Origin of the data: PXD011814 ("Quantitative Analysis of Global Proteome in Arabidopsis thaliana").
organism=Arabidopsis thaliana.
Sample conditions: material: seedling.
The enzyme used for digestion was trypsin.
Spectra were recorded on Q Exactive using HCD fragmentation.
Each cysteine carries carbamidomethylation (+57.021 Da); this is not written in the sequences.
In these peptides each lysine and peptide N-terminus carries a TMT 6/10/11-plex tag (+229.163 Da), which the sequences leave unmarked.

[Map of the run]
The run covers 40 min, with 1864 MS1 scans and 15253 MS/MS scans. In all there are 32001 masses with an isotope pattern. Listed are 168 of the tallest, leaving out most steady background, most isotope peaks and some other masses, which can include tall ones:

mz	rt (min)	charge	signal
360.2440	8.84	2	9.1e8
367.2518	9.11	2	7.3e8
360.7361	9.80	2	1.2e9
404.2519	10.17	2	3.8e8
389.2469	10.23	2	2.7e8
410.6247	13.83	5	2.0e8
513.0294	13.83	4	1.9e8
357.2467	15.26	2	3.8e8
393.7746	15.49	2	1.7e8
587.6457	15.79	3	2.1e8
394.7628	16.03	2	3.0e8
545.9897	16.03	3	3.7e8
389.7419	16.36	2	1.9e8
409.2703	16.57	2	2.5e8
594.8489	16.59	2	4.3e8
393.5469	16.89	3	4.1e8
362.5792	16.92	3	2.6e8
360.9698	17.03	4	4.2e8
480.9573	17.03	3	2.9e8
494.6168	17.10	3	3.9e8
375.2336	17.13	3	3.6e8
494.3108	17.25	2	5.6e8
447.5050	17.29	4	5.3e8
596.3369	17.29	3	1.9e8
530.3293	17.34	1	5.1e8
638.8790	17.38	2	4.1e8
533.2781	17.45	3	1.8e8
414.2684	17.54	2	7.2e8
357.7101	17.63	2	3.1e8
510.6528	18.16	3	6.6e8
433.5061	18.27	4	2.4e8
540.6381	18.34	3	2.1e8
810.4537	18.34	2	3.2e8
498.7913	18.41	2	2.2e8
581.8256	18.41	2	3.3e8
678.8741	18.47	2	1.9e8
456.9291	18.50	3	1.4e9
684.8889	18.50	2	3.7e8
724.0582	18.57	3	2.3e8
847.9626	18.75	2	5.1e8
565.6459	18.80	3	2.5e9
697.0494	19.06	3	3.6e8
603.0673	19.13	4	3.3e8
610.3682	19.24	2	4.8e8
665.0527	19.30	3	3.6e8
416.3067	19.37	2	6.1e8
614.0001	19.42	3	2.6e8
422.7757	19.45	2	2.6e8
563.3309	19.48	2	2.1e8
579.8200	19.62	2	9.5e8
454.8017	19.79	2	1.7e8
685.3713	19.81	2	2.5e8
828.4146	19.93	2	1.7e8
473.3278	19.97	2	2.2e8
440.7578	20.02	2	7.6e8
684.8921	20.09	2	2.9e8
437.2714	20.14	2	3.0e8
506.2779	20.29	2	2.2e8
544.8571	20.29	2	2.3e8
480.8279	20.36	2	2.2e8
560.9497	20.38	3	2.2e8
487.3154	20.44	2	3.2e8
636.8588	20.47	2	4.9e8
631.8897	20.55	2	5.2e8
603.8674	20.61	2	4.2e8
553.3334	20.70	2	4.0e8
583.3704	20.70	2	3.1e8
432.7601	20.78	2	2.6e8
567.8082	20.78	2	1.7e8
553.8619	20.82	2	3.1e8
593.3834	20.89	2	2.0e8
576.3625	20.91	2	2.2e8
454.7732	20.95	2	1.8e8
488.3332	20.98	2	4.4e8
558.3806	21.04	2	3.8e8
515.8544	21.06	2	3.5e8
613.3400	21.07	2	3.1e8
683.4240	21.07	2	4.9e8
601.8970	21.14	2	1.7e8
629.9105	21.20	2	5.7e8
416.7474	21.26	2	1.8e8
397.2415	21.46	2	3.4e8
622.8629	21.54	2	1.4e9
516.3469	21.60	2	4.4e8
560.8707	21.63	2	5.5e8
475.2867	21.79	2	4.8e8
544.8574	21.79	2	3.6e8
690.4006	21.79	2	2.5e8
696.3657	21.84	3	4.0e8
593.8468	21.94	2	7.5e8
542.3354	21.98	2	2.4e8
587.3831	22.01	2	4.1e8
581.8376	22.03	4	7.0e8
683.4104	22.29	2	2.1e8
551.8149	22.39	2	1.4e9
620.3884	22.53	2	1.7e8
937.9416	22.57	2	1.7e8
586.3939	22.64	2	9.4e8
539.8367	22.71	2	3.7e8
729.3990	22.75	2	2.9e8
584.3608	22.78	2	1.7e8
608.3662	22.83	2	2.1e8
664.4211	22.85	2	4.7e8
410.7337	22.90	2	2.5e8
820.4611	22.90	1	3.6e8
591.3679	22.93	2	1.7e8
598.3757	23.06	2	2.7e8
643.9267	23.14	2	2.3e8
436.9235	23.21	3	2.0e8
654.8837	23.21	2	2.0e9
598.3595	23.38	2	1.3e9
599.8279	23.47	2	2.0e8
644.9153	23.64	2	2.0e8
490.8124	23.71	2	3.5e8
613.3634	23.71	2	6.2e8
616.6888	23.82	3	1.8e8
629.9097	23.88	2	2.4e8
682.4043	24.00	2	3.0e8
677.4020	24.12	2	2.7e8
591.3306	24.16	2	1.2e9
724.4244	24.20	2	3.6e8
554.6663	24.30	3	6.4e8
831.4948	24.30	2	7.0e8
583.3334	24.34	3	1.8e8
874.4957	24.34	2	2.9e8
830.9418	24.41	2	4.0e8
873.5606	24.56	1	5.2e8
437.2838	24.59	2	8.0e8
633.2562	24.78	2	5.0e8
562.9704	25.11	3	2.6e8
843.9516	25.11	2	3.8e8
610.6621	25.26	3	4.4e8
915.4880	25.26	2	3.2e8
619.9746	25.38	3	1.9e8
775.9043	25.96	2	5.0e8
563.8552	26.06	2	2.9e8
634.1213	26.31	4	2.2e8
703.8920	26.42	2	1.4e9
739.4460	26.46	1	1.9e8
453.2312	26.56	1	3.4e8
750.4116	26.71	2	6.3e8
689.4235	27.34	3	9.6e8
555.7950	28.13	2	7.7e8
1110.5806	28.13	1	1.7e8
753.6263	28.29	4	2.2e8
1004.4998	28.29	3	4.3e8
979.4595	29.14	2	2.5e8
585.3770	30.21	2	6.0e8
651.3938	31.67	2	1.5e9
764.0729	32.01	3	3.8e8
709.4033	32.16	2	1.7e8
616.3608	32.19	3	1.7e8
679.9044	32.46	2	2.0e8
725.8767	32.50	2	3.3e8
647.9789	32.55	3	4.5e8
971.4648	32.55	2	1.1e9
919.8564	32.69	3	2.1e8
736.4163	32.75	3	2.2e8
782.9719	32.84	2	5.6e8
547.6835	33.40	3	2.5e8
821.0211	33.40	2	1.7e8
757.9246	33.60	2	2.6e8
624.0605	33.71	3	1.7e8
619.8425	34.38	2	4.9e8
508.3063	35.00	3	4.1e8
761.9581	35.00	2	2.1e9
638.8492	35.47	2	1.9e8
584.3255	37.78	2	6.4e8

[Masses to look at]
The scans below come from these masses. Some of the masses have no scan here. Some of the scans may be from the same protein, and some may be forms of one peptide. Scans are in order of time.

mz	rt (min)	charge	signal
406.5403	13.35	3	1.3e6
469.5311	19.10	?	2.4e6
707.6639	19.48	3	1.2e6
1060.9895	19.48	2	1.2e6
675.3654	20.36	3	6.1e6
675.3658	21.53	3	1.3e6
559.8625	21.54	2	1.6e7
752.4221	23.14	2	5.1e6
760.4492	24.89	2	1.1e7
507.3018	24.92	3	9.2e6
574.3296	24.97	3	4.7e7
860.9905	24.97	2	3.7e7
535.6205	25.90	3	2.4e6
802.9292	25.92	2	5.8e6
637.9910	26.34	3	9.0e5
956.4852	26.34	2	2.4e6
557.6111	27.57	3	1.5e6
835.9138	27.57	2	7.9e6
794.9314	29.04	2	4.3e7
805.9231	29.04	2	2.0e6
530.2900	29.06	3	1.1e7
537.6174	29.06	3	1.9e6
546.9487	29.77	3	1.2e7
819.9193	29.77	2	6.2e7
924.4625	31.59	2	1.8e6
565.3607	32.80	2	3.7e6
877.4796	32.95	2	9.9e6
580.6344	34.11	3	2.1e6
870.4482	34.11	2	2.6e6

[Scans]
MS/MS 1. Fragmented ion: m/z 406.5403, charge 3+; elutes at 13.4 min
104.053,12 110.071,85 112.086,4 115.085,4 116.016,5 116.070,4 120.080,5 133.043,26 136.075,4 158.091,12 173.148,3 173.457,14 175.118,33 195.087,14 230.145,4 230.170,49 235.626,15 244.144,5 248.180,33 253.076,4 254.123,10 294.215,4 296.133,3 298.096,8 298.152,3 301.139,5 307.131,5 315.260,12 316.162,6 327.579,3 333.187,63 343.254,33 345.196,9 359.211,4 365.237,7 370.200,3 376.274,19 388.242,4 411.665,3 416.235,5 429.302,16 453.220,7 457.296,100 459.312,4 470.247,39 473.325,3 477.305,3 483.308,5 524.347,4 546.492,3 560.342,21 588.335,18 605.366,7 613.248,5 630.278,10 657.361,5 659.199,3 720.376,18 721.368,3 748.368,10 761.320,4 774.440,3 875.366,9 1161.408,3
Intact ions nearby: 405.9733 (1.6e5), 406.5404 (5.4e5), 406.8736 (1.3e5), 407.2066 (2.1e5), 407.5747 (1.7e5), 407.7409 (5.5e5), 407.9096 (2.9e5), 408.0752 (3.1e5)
Hits:
1. LNMCHGTR: 0.99
Source protein: Plastidial pyruvate kinase 1, chloroplastic (PKP1, Q9LIK0)
Peak identities:
* 457.296 = b2
* 110.071 = immonium H
* 333.187 = y3
* 230.170 = intact tag
* 470.247 = y4
* 175.118 = y1
* 343.254 = b1
* 133.043 = immonium C(cam)
* 560.342 = a3
* 588.335 = b3
* 720.376 = a4
* 429.302 = a2
* 235.626 = y4(2+)
* 195.087 = HG internal
* 104.053 = immonium M
* 315.260 = a1
* 158.091 = y1-NH3
* 748.368 = b4
* 630.278 = y5
* 875.366 = y7
* 298.096 = CH internal
* 453.220 = y4-NH3
* 316.162 = y3-NH3
* 613.248 = y5-NH3
* 307.131 = y5-NH3(2+)
* 112.086 = immonium R-NH3
* 761.320 = y6
* 296.133 = HGT internal

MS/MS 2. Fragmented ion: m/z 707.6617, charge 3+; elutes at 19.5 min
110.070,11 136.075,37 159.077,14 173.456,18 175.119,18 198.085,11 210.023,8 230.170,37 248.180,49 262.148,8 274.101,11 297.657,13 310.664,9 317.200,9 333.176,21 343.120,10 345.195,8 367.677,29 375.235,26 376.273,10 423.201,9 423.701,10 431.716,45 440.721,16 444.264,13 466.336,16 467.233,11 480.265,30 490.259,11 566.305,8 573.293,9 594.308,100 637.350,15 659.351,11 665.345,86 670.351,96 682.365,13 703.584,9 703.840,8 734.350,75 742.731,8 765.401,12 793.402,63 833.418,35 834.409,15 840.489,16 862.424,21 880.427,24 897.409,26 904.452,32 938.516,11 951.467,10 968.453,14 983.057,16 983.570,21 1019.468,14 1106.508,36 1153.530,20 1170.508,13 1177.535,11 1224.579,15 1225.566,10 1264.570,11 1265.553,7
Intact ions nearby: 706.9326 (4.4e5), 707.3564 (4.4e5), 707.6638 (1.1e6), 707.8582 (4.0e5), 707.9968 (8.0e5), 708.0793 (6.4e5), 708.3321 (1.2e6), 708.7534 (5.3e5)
Hits:
1. SYNAQSASDAYPM[Oxidation]DISR: 0.99
Source protein: GDSL esterase/lipase At1g29670 (At1g29670, Q9C7N4)
Peak identities:
* 594.308 = b3
* 670.351 = y6-CH4SO
* 665.345 = b4
* 734.350 = y6
* 793.402 = b5
* 136.075 = immonium Y
* 230.170 = intact tag
* 1106.508 = y10-CH4SO
* 833.418 = y7-CH4SO
* 904.452 = y8-CH4SO
* 480.265 = b2
* 367.677 = y6(2+)
* 897.409 = y7
* 375.235 = y3
* 880.427 = b6
* 862.424 = b6-H2O
* 1153.530 = b9
* 175.119 = y1
* 1224.579 = b10
* 637.350 = a4
* 159.077 = SA internal
* 968.453 = y8
* 1170.508 = y10
* 1264.570 = y12-CH4SO
* 274.101 = ASD internal
* 490.259 = y4
* 951.467 = b7
* 317.200 = b1
* 566.305 = a3
* 262.148 = y2

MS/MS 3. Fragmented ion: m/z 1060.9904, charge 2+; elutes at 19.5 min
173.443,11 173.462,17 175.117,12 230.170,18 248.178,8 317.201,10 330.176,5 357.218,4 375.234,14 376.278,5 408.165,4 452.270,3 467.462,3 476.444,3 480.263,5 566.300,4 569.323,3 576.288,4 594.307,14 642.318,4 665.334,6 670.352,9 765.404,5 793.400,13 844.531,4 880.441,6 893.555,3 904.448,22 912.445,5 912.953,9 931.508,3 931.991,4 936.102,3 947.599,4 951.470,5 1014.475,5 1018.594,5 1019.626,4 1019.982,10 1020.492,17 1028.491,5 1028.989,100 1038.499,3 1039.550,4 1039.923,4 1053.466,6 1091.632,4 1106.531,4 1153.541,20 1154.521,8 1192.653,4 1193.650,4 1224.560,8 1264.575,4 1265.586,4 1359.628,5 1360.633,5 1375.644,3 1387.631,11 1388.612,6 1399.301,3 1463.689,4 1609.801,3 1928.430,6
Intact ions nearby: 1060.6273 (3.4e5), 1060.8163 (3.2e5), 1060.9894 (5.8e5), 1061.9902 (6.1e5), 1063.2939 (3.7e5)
The same neutral mass as scan 2, at another charge and at about the same time. The peaks in common include scan 2's b4, b5, b6, b7, b9, b10, y1 and y3.
Hits:
1. SYNAQSASDAYPM[Oxidation]DISR: 0.99
Source protein: GDSL esterase/lipase At1g29670 (At1g29670, Q9C7N4)
Peak identities:
* 1028.989 = parent-CH4SO(2+)
* 904.448 = y8-CH4SO
* 1153.541 = b9
* 230.170 = intact tag
* 1020.492 = b8-H2O
* 375.234 = y3
* 594.307 = b3
* 793.400 = b5
* 175.117 = y1
* 1387.631 = b11
* 317.201 = b1
* 670.352 = y6-CH4SO
* 1224.560 = b10
* 880.441 = b6
* 665.334 = b4
* 480.263 = b2
* 765.404 = a5
* 1360.633 = a11 isotope
* 951.470 = b7
* 1359.628 = a11
* 1265.586 = y12-CH4SO isotope
* 576.288 = b3-H2O
* 1264.575 = y12-CH4SO
* 357.218 = y3-H2O
* 452.270 = a2
* 1038.499 = b8

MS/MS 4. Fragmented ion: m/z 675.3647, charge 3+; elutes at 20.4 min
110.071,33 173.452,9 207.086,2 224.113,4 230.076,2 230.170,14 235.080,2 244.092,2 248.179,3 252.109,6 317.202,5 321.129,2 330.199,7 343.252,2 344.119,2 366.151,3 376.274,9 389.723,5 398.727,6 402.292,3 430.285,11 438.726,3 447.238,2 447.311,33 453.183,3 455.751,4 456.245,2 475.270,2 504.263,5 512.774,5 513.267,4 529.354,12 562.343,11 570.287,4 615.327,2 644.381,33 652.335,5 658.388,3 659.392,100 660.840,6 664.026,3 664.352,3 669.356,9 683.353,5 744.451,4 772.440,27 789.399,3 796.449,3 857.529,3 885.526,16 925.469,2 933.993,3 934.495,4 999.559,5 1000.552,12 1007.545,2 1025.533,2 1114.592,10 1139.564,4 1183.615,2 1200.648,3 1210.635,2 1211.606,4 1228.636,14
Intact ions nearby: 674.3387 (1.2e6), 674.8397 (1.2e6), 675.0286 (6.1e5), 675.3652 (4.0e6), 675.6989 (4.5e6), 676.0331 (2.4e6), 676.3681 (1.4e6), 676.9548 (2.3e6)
Hits:
1. SLVDQLN[Deamidated]NNHPDAK: 0.60
2. SLVDQLNN[Deamidated]NHPDAK: 0.35
Source protein: GDSL esterase/lipase At1g29670 (At1g29670, Q9C7N4)
Peak identities, assuming the first:
* 659.392 = y4
* 644.381 = b4
* 447.311 = y2
* 110.071 = immonium H
* 772.440 = b5
* 885.526 = b6
* 1228.636 = b9
* 230.170 = intact tag
* 529.354 = b3
* 1000.552 = b7
* 562.343 = y3
* 430.285 = b2
* 1114.592 = b8
* 669.356 = parent-H2O(3+)
* 376.274 = y1
* 330.199 = y4(2+)
* 252.109 = NH internal
* 398.727 = y5(2+)
* 389.723 = y5-H2O(2+)
* 512.774 = y7(2+)
* 317.202 = b1
* 683.353 = b10(2+)
* 504.263 = y7-NH3(2+)
* 570.287 = y8(2+)
* 1139.564 = y8
* 455.751 = y6(2+)
* 1211.606 = b9-NH3
* 224.113 = NH-CO internal
* 857.529 = a6
* 796.449 = y5
* 1200.648 = a9
* 402.292 = a2
* 789.399 = b12(2+)
* 366.151 = NNH internal
* 1210.635 = b9-H2O
* 456.245 = LVDQ internal
* 244.092 = DQ internal
* 447.238 = y6-NH3(2+)
* 230.076 = N[Deamidated]N internal
* 344.119 = N[Deamidated]NN internal

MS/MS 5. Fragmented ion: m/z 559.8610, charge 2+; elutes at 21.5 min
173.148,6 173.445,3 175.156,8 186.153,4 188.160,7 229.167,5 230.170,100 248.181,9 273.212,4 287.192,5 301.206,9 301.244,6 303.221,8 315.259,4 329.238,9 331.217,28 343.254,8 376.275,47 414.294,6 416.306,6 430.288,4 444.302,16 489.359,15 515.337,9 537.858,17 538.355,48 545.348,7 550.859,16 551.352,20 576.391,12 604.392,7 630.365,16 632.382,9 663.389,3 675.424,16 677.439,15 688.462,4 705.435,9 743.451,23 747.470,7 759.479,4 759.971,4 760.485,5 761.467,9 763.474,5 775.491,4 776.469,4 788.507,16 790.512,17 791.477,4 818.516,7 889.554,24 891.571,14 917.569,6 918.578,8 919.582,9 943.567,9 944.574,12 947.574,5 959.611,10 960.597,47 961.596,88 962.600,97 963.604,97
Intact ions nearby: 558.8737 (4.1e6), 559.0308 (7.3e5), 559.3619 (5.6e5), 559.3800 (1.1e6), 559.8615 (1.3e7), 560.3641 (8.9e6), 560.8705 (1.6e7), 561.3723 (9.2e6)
Hits: unassigned

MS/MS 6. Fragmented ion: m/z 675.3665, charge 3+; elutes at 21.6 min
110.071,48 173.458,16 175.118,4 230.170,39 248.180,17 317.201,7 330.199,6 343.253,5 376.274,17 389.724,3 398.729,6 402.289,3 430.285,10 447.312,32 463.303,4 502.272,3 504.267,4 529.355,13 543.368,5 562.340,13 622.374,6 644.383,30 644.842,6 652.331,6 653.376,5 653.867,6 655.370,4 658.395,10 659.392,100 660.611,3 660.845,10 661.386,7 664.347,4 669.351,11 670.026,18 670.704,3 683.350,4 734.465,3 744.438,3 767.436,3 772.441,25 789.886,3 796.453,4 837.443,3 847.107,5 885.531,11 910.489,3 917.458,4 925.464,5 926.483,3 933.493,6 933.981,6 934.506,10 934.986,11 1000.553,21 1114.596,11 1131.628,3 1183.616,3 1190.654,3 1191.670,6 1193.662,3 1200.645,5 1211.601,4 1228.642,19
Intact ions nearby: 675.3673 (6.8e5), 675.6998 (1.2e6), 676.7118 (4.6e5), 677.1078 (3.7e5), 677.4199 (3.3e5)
Hits:
1. SLVDQLN[Deamidated]NNHPDAK: 0.90
2. SLVDQLNN[Deamidated]NHPDAK: 0.10
Source protein: GDSL esterase/lipase At1g29670 (At1g29670, Q9C7N4)
Peak identities, assuming the first:
* 659.392 = y4
* 110.071 = immonium H
* 230.170 = intact tag
* 447.312 = y2
* 644.383 = b4
* 772.441 = b5
* 1000.553 = b7
* 1228.642 = b9
* 376.274 = y1
* 529.355 = b3
* 562.340 = y3
* 1114.596 = b8
* 669.351 = parent-H2O(3+)
* 885.531 = b6
* 430.285 = b2
* 317.201 = b1
* 330.199 = y4(2+)
* 398.729 = y5(2+)
* 1200.645 = a9
* 1211.601 = b9-NH3
* 683.350 = b10(2+)
* 504.267 = y7-NH3(2+)
* 796.453 = y5
* 402.289 = a2
* 389.724 = y5-H2O(2+)
* 910.489 = y6

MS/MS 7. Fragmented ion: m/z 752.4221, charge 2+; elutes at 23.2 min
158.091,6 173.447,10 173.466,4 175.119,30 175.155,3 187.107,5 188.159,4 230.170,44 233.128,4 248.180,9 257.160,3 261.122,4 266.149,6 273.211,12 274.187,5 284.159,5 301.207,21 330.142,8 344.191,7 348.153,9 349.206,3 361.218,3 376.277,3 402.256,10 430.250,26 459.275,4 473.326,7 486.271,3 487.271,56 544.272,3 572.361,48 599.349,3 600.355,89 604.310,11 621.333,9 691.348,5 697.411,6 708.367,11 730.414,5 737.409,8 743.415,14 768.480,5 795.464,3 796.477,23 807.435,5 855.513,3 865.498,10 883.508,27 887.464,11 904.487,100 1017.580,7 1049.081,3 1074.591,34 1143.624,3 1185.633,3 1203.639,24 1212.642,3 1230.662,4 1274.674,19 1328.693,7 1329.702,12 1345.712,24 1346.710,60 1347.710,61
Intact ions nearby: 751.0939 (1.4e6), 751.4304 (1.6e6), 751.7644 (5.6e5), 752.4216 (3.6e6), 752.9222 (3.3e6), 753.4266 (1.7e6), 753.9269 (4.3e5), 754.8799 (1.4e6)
Hits:
1. AEGIPVSPYSVR: 0.99
Source protein: Tripeptidyl-peptidase 2 (TPP2, F4JVN6)
Peak identities:
* 904.487 = y8
* 600.355 = b4
* 487.271 = b3
* 572.361 = a4
* 230.170 = intact tag
* 1074.591 = y10
* 175.119 = y1
* 883.508 = b7
* 430.250 = b2
* 1203.639 = y11
* 796.477 = b6
* 301.207 = b1
* 743.415 = parent-H2O(2+)
* 273.211 = a1
* 604.310 = y5-NH3
* 708.367 = y6
* 887.464 = y8-NH3
* 402.256 = a2
* 865.498 = b7-H2O
* 621.333 = y5
* 348.153 = SPY internal
* 330.142 = SPY-H2O internal
* 1017.580 = y9
* 344.191 = y3-NH3
* 266.149 = PVS-H2O internal
* 697.411 = b5
* 158.091 = y1-NH3
* 768.480 = a6
* 807.435 = y7
* 284.159 = PVS internal
* 187.107 = VS internal
* 274.187 = y2
* 233.128 = PY-CO internal
* 1230.662 = b10
* 459.275 = a3
* 261.122 = PY internal
* 1143.624 = b9
* 257.160 = y2-NH3
* 1185.633 = y11-H2O
* 544.272 = PVSPY internal
* 855.513 = a7
* 1212.642 = b10-H2O
* 361.218 = y3

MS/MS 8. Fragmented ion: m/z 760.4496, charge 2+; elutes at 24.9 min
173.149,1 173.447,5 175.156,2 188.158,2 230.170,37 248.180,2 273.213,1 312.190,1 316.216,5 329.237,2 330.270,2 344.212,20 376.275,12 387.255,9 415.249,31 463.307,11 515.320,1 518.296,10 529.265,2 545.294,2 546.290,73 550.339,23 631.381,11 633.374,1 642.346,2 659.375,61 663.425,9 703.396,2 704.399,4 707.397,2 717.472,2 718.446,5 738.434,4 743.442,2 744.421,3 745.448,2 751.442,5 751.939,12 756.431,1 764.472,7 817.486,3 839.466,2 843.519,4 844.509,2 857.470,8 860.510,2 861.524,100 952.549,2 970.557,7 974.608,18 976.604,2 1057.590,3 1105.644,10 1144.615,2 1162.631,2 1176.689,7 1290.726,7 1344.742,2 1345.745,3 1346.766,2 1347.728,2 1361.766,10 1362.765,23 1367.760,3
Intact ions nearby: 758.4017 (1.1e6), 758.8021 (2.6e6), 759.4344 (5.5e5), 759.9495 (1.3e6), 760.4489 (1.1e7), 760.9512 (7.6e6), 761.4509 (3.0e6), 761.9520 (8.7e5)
Hits:
1. NAMLPTISSK: 0.99
Source protein: Plastidial pyruvate kinase 1, chloroplastic (PKP1, Q9LIK0)
Peak identities:
* 861.524 = y6
* 546.290 = b3
* 659.375 = b4
* 230.170 = intact tag
* 415.249 = b2
* 550.339 = y3
* 344.212 = b1
* 974.608 = y7
* 376.275 = y1
* 751.939 = parent-NH3(2+)
* 631.381 = a4
* 463.307 = y2
* 1105.644 = y8
* 518.296 = a3
* 387.255 = a2
* 663.425 = y4
* 857.470 = b6
* 764.472 = y5
* 1176.689 = y9
* 970.557 = b7
* 751.442 = parent-H2O(2+)
* 316.216 = a1
* 843.519 = y6-H2O
* 1057.590 = b8
* 642.346 = b4-NH3
* 529.265 = b3-NH3
* 952.549 = b7-H2O
* 839.466 = b6-H2O
* 1144.615 = b9
* 756.431 = b5
* 312.190 = LPT internal

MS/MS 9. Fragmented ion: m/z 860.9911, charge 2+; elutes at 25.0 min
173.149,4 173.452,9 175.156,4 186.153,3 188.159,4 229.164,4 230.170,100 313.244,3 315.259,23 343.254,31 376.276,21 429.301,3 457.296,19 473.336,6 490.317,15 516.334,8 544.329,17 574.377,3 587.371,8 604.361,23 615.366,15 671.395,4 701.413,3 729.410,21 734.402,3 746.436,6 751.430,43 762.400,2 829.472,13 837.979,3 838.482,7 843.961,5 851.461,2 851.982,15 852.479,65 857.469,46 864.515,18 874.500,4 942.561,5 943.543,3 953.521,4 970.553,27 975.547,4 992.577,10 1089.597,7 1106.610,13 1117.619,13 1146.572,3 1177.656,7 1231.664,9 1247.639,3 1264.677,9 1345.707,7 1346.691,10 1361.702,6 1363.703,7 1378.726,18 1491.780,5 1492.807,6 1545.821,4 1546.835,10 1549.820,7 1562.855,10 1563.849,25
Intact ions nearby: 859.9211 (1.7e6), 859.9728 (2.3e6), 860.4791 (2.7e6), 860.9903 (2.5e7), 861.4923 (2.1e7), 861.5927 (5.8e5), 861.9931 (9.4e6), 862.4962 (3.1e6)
Hits:
1. INSANQIFNNK: 0.99
Source protein: GDSL esterase/lipase At1g29670 (At1g29670, Q9C7N4)
Peak identities:
* 230.170 = intact tag
* 852.479 = parent-NH3(2+)
* 857.469 = b6
* 751.430 = y4
* 343.254 = b1
* 970.553 = b7
* 604.361 = y3
* 315.259 = a1
* 376.276 = y1
* 729.410 = b5
* 457.296 = b2
* 1378.726 = y10
* 864.515 = y5
* 544.329 = b3
* 615.366 = b4
* 490.317 = y2
* 851.982 = parent-H2O(2+)
* 1106.610 = y7
* 1117.619 = b8
* 829.472 = a6
* 992.577 = y6
* 1231.664 = b9
* 1264.677 = y9
* 516.334 = a3
* 587.371 = a4
* 1345.707 = b10
* 1177.656 = y8
* 1089.597 = y7-NH3
* 1361.702 = y10-NH3
* 942.561 = a7
* 975.547 = y6-NH3
* 953.521 = b7-NH3
* 701.413 = a5
* 734.402 = y4-NH3
* 429.301 = a2

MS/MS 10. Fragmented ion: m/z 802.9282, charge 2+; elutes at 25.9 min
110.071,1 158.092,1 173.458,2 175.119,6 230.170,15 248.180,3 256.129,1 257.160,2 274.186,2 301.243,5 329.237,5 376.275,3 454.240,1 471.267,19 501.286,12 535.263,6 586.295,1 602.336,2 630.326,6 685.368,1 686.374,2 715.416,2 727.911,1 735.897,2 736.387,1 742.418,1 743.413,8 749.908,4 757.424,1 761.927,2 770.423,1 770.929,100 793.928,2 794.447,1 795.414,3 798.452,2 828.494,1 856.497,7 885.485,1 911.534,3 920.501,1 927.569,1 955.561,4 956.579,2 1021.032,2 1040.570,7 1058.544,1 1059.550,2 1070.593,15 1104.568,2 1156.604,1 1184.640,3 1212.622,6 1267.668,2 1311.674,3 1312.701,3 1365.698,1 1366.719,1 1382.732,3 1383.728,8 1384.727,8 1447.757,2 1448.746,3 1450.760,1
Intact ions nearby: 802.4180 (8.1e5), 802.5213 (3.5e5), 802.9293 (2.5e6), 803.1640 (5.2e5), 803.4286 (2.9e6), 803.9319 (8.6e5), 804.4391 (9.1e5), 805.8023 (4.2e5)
Hits:
1. VGDELLVDGGM[Oxidation]VR: 0.99
Source protein: Plastidial pyruvate kinase 1, chloroplastic (PKP1, Q9LIK0)
Peak identities:
* 770.929 = parent-CH4SO(2+)
* 471.267 = y5-CH4SO
* 1070.593 = b8
* 230.170 = intact tag
* 501.286 = b3
* 743.413 = b5
* 856.497 = b6
* 1040.570 = y10-CH4SO
* 1212.622 = y12-CH4SO
* 175.119 = y1
* 535.263 = y5
* 630.326 = b4
* 301.243 = a1
* 329.237 = b1
* 955.561 = b7
* 1184.640 = b10
* 911.534 = y9-CH4SO
* 257.160 = y2-NH3
* 793.928 = parent-H2O(2+)
* 1267.668 = b11-CH4SO
* 274.186 = y2
* 715.416 = a5
* 1104.568 = y10
* 602.336 = a4
* 927.569 = a7
* 586.295 = y6-CH4SO
* 158.092 = y1-NH3

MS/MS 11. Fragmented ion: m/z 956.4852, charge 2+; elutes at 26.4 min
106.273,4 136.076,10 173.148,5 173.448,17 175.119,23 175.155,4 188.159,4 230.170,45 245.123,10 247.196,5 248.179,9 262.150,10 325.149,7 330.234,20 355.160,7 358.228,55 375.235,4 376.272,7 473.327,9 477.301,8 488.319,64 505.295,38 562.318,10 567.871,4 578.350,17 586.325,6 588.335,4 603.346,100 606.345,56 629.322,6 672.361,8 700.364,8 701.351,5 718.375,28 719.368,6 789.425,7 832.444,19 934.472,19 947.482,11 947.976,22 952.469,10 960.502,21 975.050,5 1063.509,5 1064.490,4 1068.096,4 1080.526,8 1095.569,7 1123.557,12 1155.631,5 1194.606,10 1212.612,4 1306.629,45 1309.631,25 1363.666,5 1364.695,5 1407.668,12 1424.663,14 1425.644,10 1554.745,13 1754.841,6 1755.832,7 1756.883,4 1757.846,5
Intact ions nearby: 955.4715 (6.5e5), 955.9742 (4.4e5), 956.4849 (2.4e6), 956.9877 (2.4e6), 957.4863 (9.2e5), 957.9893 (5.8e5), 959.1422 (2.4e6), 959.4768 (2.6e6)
Hits:
1. QFTPEQYAN[Deamidated]DLISR: 0.99
Source protein: GDSL esterase/lipase At1g29670 (At1g29670, Q9C7N4)
Peak identities:
* 603.346 = y5
* 488.319 = y4
* 606.345 = b3
* 358.228 = b1
* 1306.629 = y11
* 230.170 = intact tag
* 505.295 = b2
* 718.375 = y6
* 1309.631 = b9
* 175.119 = y1
* 947.976 = parent-NH3(2+)
* 960.502 = b6
* 330.234 = a1
* 832.444 = b5
* 934.472 = y8-H2O
* 578.350 = a3
* 1424.663 = b10
* 1554.745 = y13
* 1407.668 = y12
* 1123.557 = b7
* 947.482 = parent-H2O(2+)
* 245.123 = y2-NH3
* 1194.606 = b8
* 952.469 = y8
* 136.076 = immonium Y
* 262.150 = y2
* 477.301 = a2
* 700.364 = y6-H2O
* 1080.526 = y9
* 789.425 = y7
* 1095.569 = a7
* 355.160 = PEQ internal
* 586.325 = y5-NH3
* 1063.509 = y9-NH3
* 701.351 = y6-NH3
* 588.335 = b3-H2O
* 375.235 = y3

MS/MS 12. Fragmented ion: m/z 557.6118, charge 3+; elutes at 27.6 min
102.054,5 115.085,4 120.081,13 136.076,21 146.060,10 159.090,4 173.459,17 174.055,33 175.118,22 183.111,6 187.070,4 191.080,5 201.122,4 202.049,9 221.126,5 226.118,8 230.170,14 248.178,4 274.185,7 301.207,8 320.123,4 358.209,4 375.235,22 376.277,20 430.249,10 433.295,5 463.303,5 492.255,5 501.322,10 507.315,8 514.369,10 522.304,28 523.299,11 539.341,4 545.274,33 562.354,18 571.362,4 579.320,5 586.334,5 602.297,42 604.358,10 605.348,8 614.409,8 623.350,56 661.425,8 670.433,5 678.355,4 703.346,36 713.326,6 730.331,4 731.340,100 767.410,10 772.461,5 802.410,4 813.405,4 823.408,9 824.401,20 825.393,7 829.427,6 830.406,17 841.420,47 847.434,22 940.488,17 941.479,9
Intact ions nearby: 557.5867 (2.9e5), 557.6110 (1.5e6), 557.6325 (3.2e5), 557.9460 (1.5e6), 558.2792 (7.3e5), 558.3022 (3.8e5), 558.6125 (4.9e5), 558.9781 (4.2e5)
Hits:
1. AEDGEVW[Dioxidation]TFTVR: 0.90
Source protein: Plastidial pyruvate kinase 1, chloroplastic (PKP1, Q9LIK0)
Peak identities:
* 731.340 = b5
* 623.350 = y5
* 841.420 = y6
* 602.297 = b4
* 703.346 = a5
* 545.274 = b3
* 522.304 = y4
* 175.118 = y1
* 375.235 = y3
* 940.488 = y7
* 830.406 = b6
* 230.170 = intact tag
* 120.081 = immonium F
* 430.249 = b2
* 823.408 = y6-H2O
* 301.207 = b1
* 274.185 = y2
* 713.326 = b5-H2O
* 183.111 = TV-H2O internal
* 102.054 = immonium E
* 802.410 = a6
* 187.070 = GE internal
* 320.123 = W[Dioxidation]T internal
* 358.209 = y3-NH3
* 201.122 = TV internal
* 159.090 = immonium W

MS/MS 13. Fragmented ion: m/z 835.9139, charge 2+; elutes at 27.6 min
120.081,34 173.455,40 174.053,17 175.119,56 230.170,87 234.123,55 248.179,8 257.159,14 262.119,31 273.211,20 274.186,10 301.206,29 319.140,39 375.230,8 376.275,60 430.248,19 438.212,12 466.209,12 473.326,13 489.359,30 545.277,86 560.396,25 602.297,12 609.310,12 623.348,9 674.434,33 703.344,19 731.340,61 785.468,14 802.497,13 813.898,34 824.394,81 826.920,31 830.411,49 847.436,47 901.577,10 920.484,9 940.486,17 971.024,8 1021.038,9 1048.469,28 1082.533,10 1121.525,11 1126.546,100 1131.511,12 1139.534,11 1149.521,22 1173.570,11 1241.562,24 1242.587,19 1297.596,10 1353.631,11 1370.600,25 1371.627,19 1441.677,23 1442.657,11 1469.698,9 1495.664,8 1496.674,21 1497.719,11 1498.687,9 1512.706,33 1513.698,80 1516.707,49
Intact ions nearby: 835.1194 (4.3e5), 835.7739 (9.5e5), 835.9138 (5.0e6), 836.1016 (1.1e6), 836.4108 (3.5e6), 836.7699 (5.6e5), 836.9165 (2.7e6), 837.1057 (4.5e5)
The same neutral mass as scan 12, at another charge and at about the same time. Recurring here: scan 12's b4, b5, b6, y1, y2, y3, y5 and y7.
Hits:
1. AEDGEVW[Dioxidation]TFTVR: 0.90
Source protein: Plastidial pyruvate kinase 1, chloroplastic (PKP1, Q9LIK0)
Peak identities:
* 1126.546 = y9
* 230.170 = intact tag
* 545.277 = b3
* 824.394 = y6-NH3
* 731.340 = b5
* 175.119 = y1
* 830.411 = b6
* 120.081 = immonium F
* 301.206 = b1
* 1048.469 = b7
* 1370.600 = y11
* 1241.562 = y10
* 1149.521 = b8
* 273.211 = a1
* 430.248 = b2
* 703.344 = a5
* 940.486 = y7
* 257.159 = y2-NH3
* 602.297 = b4
* 1131.511 = b8-H2O
* 1121.525 = a8
* 274.186 = y2
* 623.348 = y5
* 375.230 = y3

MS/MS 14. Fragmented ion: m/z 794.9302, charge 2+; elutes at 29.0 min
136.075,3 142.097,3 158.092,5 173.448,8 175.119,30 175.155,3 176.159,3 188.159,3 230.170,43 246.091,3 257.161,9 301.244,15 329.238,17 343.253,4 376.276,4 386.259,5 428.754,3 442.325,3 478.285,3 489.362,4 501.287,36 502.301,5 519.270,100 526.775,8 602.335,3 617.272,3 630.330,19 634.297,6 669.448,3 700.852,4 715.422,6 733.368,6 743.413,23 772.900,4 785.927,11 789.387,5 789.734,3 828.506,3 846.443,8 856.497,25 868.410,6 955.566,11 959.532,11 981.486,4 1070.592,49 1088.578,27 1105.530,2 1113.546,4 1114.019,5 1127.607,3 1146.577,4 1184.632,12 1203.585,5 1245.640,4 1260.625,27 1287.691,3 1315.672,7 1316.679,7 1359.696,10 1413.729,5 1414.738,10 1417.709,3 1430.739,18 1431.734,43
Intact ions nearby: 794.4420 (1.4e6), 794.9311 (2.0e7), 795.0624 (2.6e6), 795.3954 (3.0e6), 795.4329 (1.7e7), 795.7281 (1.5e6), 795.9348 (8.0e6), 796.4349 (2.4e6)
Against scan 10, the neutral mass is about 16.00 Da lighter. Recurring here: that scan's b3, b4, b5, b6, b7, b8, b10 and y1. Shifted by that mass: that scan's y5 to 519.270, y10 to 1088.578.
Hits:
1. VGDELLVDGGMVR: 0.99
Source protein: Plastidial pyruvate kinase 1, chloroplastic (PKP1, Q9LIK0)
Peak identities:
* 519.270 = y5
* 1070.592 = b8
* 230.170 = intact tag
* 501.287 = b3
* 175.119 = y1
* 1088.578 = y10
* 1260.625 = y12
* 856.497 = b6
* 743.413 = b5
* 630.330 = b4
* 329.238 = b1
* 301.244 = a1
* 1184.632 = b10
* 959.532 = y9
* 785.927 = parent-H2O(2+)
* 955.566 = b7
* 1414.738 = b12
* 257.161 = y2-NH3
* 846.443 = y8
* 1316.679 = b11 isotope
* 1315.672 = b11
* 715.422 = a5
* 733.368 = y7
* 634.297 = y6
* 386.259 = b2
* 158.092 = y1-NH3
* 828.506 = a6
* 602.335 = a4
* 617.272 = y6-NH3
* 1127.607 = b9
* 246.091 = GGM internal

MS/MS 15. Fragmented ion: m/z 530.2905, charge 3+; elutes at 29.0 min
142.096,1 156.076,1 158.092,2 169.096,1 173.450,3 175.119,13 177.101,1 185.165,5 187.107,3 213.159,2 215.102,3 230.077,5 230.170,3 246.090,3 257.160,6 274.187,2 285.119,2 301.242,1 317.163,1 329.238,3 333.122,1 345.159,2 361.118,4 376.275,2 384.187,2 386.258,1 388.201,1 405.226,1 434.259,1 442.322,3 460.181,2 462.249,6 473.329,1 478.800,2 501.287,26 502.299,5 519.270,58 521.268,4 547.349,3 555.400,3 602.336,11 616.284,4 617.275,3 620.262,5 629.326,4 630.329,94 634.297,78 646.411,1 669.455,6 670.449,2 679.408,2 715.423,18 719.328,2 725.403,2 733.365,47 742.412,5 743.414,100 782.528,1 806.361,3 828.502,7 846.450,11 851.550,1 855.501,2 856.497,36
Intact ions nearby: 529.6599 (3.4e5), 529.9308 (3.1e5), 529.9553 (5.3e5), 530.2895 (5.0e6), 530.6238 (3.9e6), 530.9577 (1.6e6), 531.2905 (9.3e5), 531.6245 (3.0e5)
Same neutral mass as scan 14, at another charge and at about the same time. Shared peaks include scan 14's b4, b5, b6, y1, y5, y6, y7 and y8.
Hits:
1. VGDELLVDGGMVR: 0.99
Source protein: Plastidial pyruvate kinase 1, chloroplastic (PKP1, Q9LIK0)
Peak identities:
* 743.414 = b5
* 630.329 = b4
* 634.297 = y6
* 519.270 = y5
* 733.365 = y7
* 856.497 = b6
* 501.287 = b3
* 715.423 = a5
* 175.119 = y1
* 602.336 = a4
* 846.450 = y8
* 828.502 = a6
* 257.160 = y2-NH3
* 462.249 = y4
* 230.077 = DGG internal
* 185.165 = LV-CO internal
* 361.118 = DGGM internal
* 616.284 = y6-H2O
* 617.275 = y6-NH3
* 230.170 = intact tag
* 329.238 = b1
* 215.102 = VD internal
* 246.090 = GGM internal
* 187.107 = VD-CO internal
* 274.187 = y2
* 725.403 = b5-H2O
* 213.159 = LV internal
* 158.092 = y1-NH3
* 345.159 = GGMV internal
* 405.226 = y3
* 388.201 = y3-NH3
* 386.258 = b2
* 301.242 = a1

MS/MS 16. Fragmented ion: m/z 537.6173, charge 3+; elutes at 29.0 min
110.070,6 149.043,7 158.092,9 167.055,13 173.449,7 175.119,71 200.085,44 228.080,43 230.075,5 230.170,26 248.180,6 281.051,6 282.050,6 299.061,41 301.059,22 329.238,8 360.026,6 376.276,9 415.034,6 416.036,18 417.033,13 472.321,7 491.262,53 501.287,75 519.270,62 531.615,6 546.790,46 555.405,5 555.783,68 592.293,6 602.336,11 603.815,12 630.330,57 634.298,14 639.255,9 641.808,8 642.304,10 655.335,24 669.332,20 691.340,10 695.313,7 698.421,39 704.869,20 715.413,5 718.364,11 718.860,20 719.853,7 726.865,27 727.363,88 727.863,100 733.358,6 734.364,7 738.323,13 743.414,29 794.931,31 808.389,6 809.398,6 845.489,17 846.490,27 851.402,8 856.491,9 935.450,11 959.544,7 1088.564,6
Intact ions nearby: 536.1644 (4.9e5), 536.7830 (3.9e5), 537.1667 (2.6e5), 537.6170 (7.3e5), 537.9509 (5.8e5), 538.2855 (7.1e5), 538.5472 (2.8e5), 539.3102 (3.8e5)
Against scan 15, this peptide measures about 21.98 Da heavier. Recurring here: that scan's b1, b3, b4, b5, b6, y1 and y5.
Hits:
1. VGDELLVDGGMVR plus a sodium ion in place of a proton (+21.982 Da), site not determined: 0.90
Source protein: Plastidial pyruvate kinase 1, chloroplastic (PKP1, Q9LIK0)
Peak identities:
* 501.287 = b3
* 175.119 = y1
* 555.783 = y10(2+)
* 519.270 = y5
* 630.330 = b4
* 491.262 = y9(2+)
* 743.414 = b5
* 230.170 = intact tag
* 738.323 = y7-NH3
* 602.336 = a4
* 856.491 = b6
* 158.092 = y1-NH3
* 639.255 = y6-NH3
* 641.808 = y12(2+)
* 329.238 = b1
* 851.402 = y8-NH3
* 531.615 = parent-H2O(3+)

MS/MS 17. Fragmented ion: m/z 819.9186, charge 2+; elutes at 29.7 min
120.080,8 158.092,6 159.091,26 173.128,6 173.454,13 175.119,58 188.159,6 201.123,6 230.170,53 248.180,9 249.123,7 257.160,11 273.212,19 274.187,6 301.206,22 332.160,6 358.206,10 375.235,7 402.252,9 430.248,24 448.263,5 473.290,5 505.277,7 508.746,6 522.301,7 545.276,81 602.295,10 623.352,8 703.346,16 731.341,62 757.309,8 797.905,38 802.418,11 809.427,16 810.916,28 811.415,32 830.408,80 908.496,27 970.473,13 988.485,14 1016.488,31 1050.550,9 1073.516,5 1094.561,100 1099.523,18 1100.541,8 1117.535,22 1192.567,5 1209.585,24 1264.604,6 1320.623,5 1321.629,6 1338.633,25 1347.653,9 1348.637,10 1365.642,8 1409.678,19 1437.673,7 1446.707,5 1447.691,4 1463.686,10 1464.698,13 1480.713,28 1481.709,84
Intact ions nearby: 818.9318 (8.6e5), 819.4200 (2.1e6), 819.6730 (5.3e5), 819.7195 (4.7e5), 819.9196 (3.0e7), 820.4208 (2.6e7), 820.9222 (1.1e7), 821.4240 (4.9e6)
Relative to scan 13, the neutral mass is about 31.99 Da lighter. The peaks in common include scan 13's b3, b4, b5, b6, y1, y2, y3 and y5. Shifted by that mass: that scan's b7 to 1016.488, b8 to 1117.535, y7 to 908.496, y9 to 1094.561, y10 to 1209.585.
Hits:
1. AEDGEVWTFTVR: 0.99
Source protein: Plastidial pyruvate kinase 1, chloroplastic (PKP1, Q9LIK0)
Peak identities:
* 1094.561 = y9
* 545.276 = b3
* 830.408 = b6
* 731.341 = b5
* 175.119 = y1
* 230.170 = intact tag
* 811.415 = parent-H2O(2+) isotope
* 1016.488 = b7
* 810.916 = parent-H2O(2+)
* 908.496 = y7
* 159.091 = immonium W
* 1338.633 = y11
* 430.248 = b2
* 1209.585 = y10
* 301.206 = b1
* 1117.535 = b8
* 273.212 = a1
* 1099.523 = b8-H2O
* 809.427 = y6
* 703.346 = a5
* 802.418 = a6
* 257.160 = y2-NH3
* 602.295 = b4
* 358.206 = y3-NH3
* 1347.653 = b10-H2O
* 402.252 = a2
* 623.352 = y5
* 1365.642 = b10
* 120.080 = immonium F
* 505.277 = y4-NH3
* 522.301 = y4
* 375.235 = y3
* 249.123 = TF internal
* 158.092 = y1-NH3
* 274.187 = y2
* 1264.604 = b9
* 1321.629 = y11-H2O isotope
* 201.123 = TV internal
* 173.128 = TV-CO internal
* 1446.707 = b11-H2O
* 1320.623 = y11-H2O
* 1192.567 = y10-NH3

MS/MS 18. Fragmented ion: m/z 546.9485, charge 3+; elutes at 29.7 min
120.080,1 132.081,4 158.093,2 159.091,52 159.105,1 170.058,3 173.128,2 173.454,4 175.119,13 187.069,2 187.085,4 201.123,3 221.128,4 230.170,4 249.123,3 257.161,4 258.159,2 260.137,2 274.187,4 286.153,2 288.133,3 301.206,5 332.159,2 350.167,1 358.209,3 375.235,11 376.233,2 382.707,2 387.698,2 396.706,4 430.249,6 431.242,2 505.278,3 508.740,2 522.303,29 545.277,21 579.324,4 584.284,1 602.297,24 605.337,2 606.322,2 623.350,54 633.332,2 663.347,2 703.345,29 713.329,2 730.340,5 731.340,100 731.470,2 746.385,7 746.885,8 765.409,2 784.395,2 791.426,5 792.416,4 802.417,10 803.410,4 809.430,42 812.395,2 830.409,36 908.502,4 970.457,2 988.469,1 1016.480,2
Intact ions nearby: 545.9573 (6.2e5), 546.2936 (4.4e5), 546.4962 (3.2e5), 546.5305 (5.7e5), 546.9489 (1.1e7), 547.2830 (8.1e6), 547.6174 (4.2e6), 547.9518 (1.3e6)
Same neutral mass as scan 17, at another charge and at about the same time. Shared peaks include that scan's b7, y1, y2, y3, y4, y5, y6 and y7.
Hits:
1. AEDGEVWTFTVR: 0.99
Source protein: Plastidial pyruvate kinase 1, chloroplastic (PKP1, Q9LIK0)
Peak identities:
* 731.340 = b5
* 623.350 = y5
* 159.091 = immonium W
* 809.430 = y6
* 830.409 = b6
* 522.303 = y4
* 703.345 = a5
* 602.297 = b4
* 545.277 = b3
* 175.119 = y1
* 375.235 = y3
* 802.417 = a6
* 430.249 = b2
* 791.426 = y6-H2O
* 301.206 = b1
* 908.502 = y7
* 221.128 = TF-CO internal
* 230.170 = intact tag
* 396.706 = y6-NH3(2+)
* 257.161 = y2-NH3
* 274.187 = y2
* 249.123 = TF internal
* 358.209 = y3-NH3
* 288.133 = WT internal
* 201.123 = TV internal
* 505.278 = y4-NH3
* 158.093 = y1-NH3
* 173.128 = TV-CO internal
* 713.329 = b5-H2O
* 258.159 = VW-CO internal
* 605.337 = y5-H2O
* 286.153 = VW internal
* 812.395 = b6-H2O
* 1016.480 = b7
* 260.137 = WT-CO internal
* 606.322 = y5-NH3
* 120.080 = immonium F
* 584.284 = b4-H2O

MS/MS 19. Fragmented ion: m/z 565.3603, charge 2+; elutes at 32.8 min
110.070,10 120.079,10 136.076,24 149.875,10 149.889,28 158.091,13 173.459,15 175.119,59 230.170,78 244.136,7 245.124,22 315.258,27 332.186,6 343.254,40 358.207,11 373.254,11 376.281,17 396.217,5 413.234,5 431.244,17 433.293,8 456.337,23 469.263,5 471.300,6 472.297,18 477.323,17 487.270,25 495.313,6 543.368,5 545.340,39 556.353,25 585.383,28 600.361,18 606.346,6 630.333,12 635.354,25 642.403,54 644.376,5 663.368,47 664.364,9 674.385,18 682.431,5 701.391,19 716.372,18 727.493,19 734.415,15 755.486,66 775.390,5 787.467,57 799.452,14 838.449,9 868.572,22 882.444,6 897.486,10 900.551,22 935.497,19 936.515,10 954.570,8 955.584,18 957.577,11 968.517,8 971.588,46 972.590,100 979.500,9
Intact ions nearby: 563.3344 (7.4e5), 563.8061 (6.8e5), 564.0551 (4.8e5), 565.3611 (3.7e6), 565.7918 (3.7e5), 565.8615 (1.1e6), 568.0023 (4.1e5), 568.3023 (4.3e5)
Hits:
1. ILEGLLSR: 0.99
Source protein: Tripeptidyl-peptidase 2 (TPP2, F4JVN6)
Peak identities:
* 230.170 = intact tag
* 755.486 = b5
* 175.119 = y1
* 787.467 = y7
* 642.403 = b4
* 343.254 = b1
* 545.340 = y5
* 585.383 = b3
* 315.258 = a1
* 556.353 = parent-H2O(2+)
* 456.337 = b2
* 868.572 = b6
* 245.124 = y2-NH3
* 727.493 = a5
* 674.385 = y6
* 158.091 = y1-NH3
* 358.207 = y3-NH3
Another precursor seems to contribute: EQIQAYVFDVVR (3+, m/z 565.98): y3 373.254, b2 487.270, y5 635.354, y6 734.415, b5 799.452, y7 897.486, y8 968.517

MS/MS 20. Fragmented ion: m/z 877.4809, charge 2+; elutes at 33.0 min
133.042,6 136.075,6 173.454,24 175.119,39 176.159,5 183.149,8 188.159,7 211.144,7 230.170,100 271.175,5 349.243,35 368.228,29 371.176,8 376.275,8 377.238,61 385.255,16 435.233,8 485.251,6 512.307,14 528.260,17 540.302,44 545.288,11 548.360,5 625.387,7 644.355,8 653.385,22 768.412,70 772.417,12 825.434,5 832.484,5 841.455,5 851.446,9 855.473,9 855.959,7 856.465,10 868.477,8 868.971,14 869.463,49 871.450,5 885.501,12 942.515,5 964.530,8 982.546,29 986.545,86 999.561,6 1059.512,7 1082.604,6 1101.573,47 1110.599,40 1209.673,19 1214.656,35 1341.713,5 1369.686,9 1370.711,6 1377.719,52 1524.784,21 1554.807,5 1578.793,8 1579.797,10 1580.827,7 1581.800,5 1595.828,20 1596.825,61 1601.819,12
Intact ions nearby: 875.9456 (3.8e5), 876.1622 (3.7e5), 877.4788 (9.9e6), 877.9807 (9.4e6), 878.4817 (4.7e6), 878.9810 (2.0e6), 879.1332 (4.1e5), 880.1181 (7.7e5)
Hits:
1. FYIDTLQVCPLR: 0.99
Source protein: Tripeptidyl-peptidase 2 (TPP2, F4JVN6)
Peak identities:
* 230.170 = intact tag
* 986.545 = y8
* 768.412 = b4
* 377.238 = b1
* 1377.719 = y11
* 869.463 = b5
* 1101.573 = y9
* 540.302 = b2
* 1110.599 = b7
* 175.119 = y1
* 349.243 = a1
* 1214.656 = y10
* 982.546 = b6
* 368.228 = y3-NH3
* 653.385 = b3
* 1209.673 = b8
* 528.260 = y4-NH3
* 385.255 = y3
* 512.307 = a2
* 868.971 = parent-NH3(2+)
* 885.501 = y7
* 772.417 = y6
* 545.288 = y4
* 851.446 = b5-H2O
* 183.149 = PL-CO internal
* 371.176 = CPL internal
* 964.530 = b6-H2O
* 868.477 = parent-H2O(2+)
* 644.355 = y5
* 211.144 = PL internal
* 625.387 = a3
* 1082.604 = a7
* 136.075 = immonium Y
* 133.042 = immonium C(cam)
* 271.175 = y2-NH3

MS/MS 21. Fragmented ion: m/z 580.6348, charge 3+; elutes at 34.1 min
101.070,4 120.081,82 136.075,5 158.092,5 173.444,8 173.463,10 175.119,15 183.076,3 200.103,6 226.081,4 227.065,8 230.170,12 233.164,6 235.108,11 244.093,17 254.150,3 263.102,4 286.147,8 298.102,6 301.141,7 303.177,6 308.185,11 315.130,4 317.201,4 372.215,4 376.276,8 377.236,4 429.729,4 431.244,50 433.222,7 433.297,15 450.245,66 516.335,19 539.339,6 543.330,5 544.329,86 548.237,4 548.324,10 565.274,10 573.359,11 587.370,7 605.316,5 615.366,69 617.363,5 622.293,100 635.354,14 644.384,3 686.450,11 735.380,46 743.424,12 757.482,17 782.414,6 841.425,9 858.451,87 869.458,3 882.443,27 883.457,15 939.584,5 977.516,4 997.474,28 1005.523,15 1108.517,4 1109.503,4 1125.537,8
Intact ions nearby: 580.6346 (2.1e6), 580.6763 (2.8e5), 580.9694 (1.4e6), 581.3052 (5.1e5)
Hits:
1. SNLAQDFLGDFGAR: 0.99
Source protein: Probable pterin-4-alpha-carbinolamine dehydratase, chloroplastic (ATP1, Q9LU63)
Peak identities:
* 622.293 = y6
* 858.451 = b6
* 544.329 = b3
* 120.081 = immonium F
* 615.366 = b4
* 450.245 = y4
* 431.244 = b2
* 735.380 = y7
* 997.474 = y9
* 882.443 = y8
* 516.335 = a3
* 244.093 = QD internal
* 1005.523 = b7
* 175.119 = y1
* 743.424 = b5
* 230.170 = intact tag
* 235.108 = DF-CO internal
* 565.274 = y5
* 841.425 = b6-NH3
* 286.147 = y3-NH3
* 1125.537 = y10
* 587.370 = a4
* 433.222 = y4-NH3
* 200.103 = AQ internal
* 303.177 = y3
* 158.092 = y1-NH3
* 315.130 = AQD internal
* 101.070 = immonium Q
* 317.201 = b1
* 263.102 = DF internal

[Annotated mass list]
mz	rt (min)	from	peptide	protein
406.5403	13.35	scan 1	LNMCHGTR	PKP1
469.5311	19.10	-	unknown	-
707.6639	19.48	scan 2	SYNAQSASDAYPM[Oxidation]DISR	At1g29670
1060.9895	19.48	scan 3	SYNAQSASDAYPM[Oxidation]DISR	At1g29670
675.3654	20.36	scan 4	SLVDQLN[Deamidated]NNHPDAK (site uncertain)	At1g29670
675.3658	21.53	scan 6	SLVDQLN[Deamidated]NNHPDAK (site uncertain)	At1g29670
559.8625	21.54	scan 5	unknown	-
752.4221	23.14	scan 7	AEGIPVSPYSVR	TPP2
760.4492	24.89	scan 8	NAMLPTISSK	PKP1
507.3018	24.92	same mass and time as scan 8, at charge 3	NAMLPTISSK	PKP1
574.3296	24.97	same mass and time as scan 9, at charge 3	INSANQIFNNK	At1g29670
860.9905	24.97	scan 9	INSANQIFNNK	At1g29670
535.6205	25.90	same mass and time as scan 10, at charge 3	VGDELLVDGGM[Oxidation]VR	PKP1
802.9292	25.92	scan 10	VGDELLVDGGM[Oxidation]VR	PKP1
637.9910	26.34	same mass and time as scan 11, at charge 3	QFTPEQYAN[Deamidated]DLISR	At1g29670
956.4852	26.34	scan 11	QFTPEQYAN[Deamidated]DLISR	At1g29670
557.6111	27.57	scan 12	AEDGEVW[Dioxidation]TFTVR	PKP1
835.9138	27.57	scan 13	AEDGEVW[Dioxidation]TFTVR	PKP1
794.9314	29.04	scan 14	VGDELLVDGGMVR	PKP1
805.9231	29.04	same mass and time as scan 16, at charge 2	VGDELLVDGGMVR + a sodium ion in place of a proton (+21.982 Da) (site open)	PKP1
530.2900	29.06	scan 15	VGDELLVDGGMVR	PKP1
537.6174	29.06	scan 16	VGDELLVDGGMVR with a sodium ion in place of a proton (+21.982 Da); the site is not settled	PKP1
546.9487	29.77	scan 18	AEDGEVWTFTVR	PKP1
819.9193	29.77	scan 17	AEDGEVWTFTVR	PKP1
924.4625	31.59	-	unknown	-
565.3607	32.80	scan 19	ILEGLLSR	TPP2
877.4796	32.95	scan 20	FYIDTLQVCPLR	TPP2
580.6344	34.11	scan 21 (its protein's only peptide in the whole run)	SNLAQDFLGDFGAR	ATP1 (rests on one peptide)
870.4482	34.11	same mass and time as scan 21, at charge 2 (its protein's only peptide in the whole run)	SNLAQDFLGDFGAR	ATP1 (rests on one peptide)

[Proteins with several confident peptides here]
- Scans 1, 8, 10, 12, 13, 14, 15, 16, 17 and 18: 4 peptides of Plastidial pyruvate kinase 1, chloroplastic (PKP1, Q9LIK0). These scans cover residues 148-155, 200-211, 235-247 and 287-296 of its 596 residues.
- Scans 2, 3, 4, 6, 9 and 11: 4 peptides of GDSL esterase/lipase At1g29670 (At1g29670, Q9C7N4). These scans cover residues 186-199, 243-253, 256-269 and 343-359 of its 363 residues.
- Scans 7, 19 and 20: 3 peptides of Tripeptidyl-peptidase 2 (TPP2, F4JVN6). These scans cover residues 577-588, 806-817 and 1191-1198 of its 1380 residues.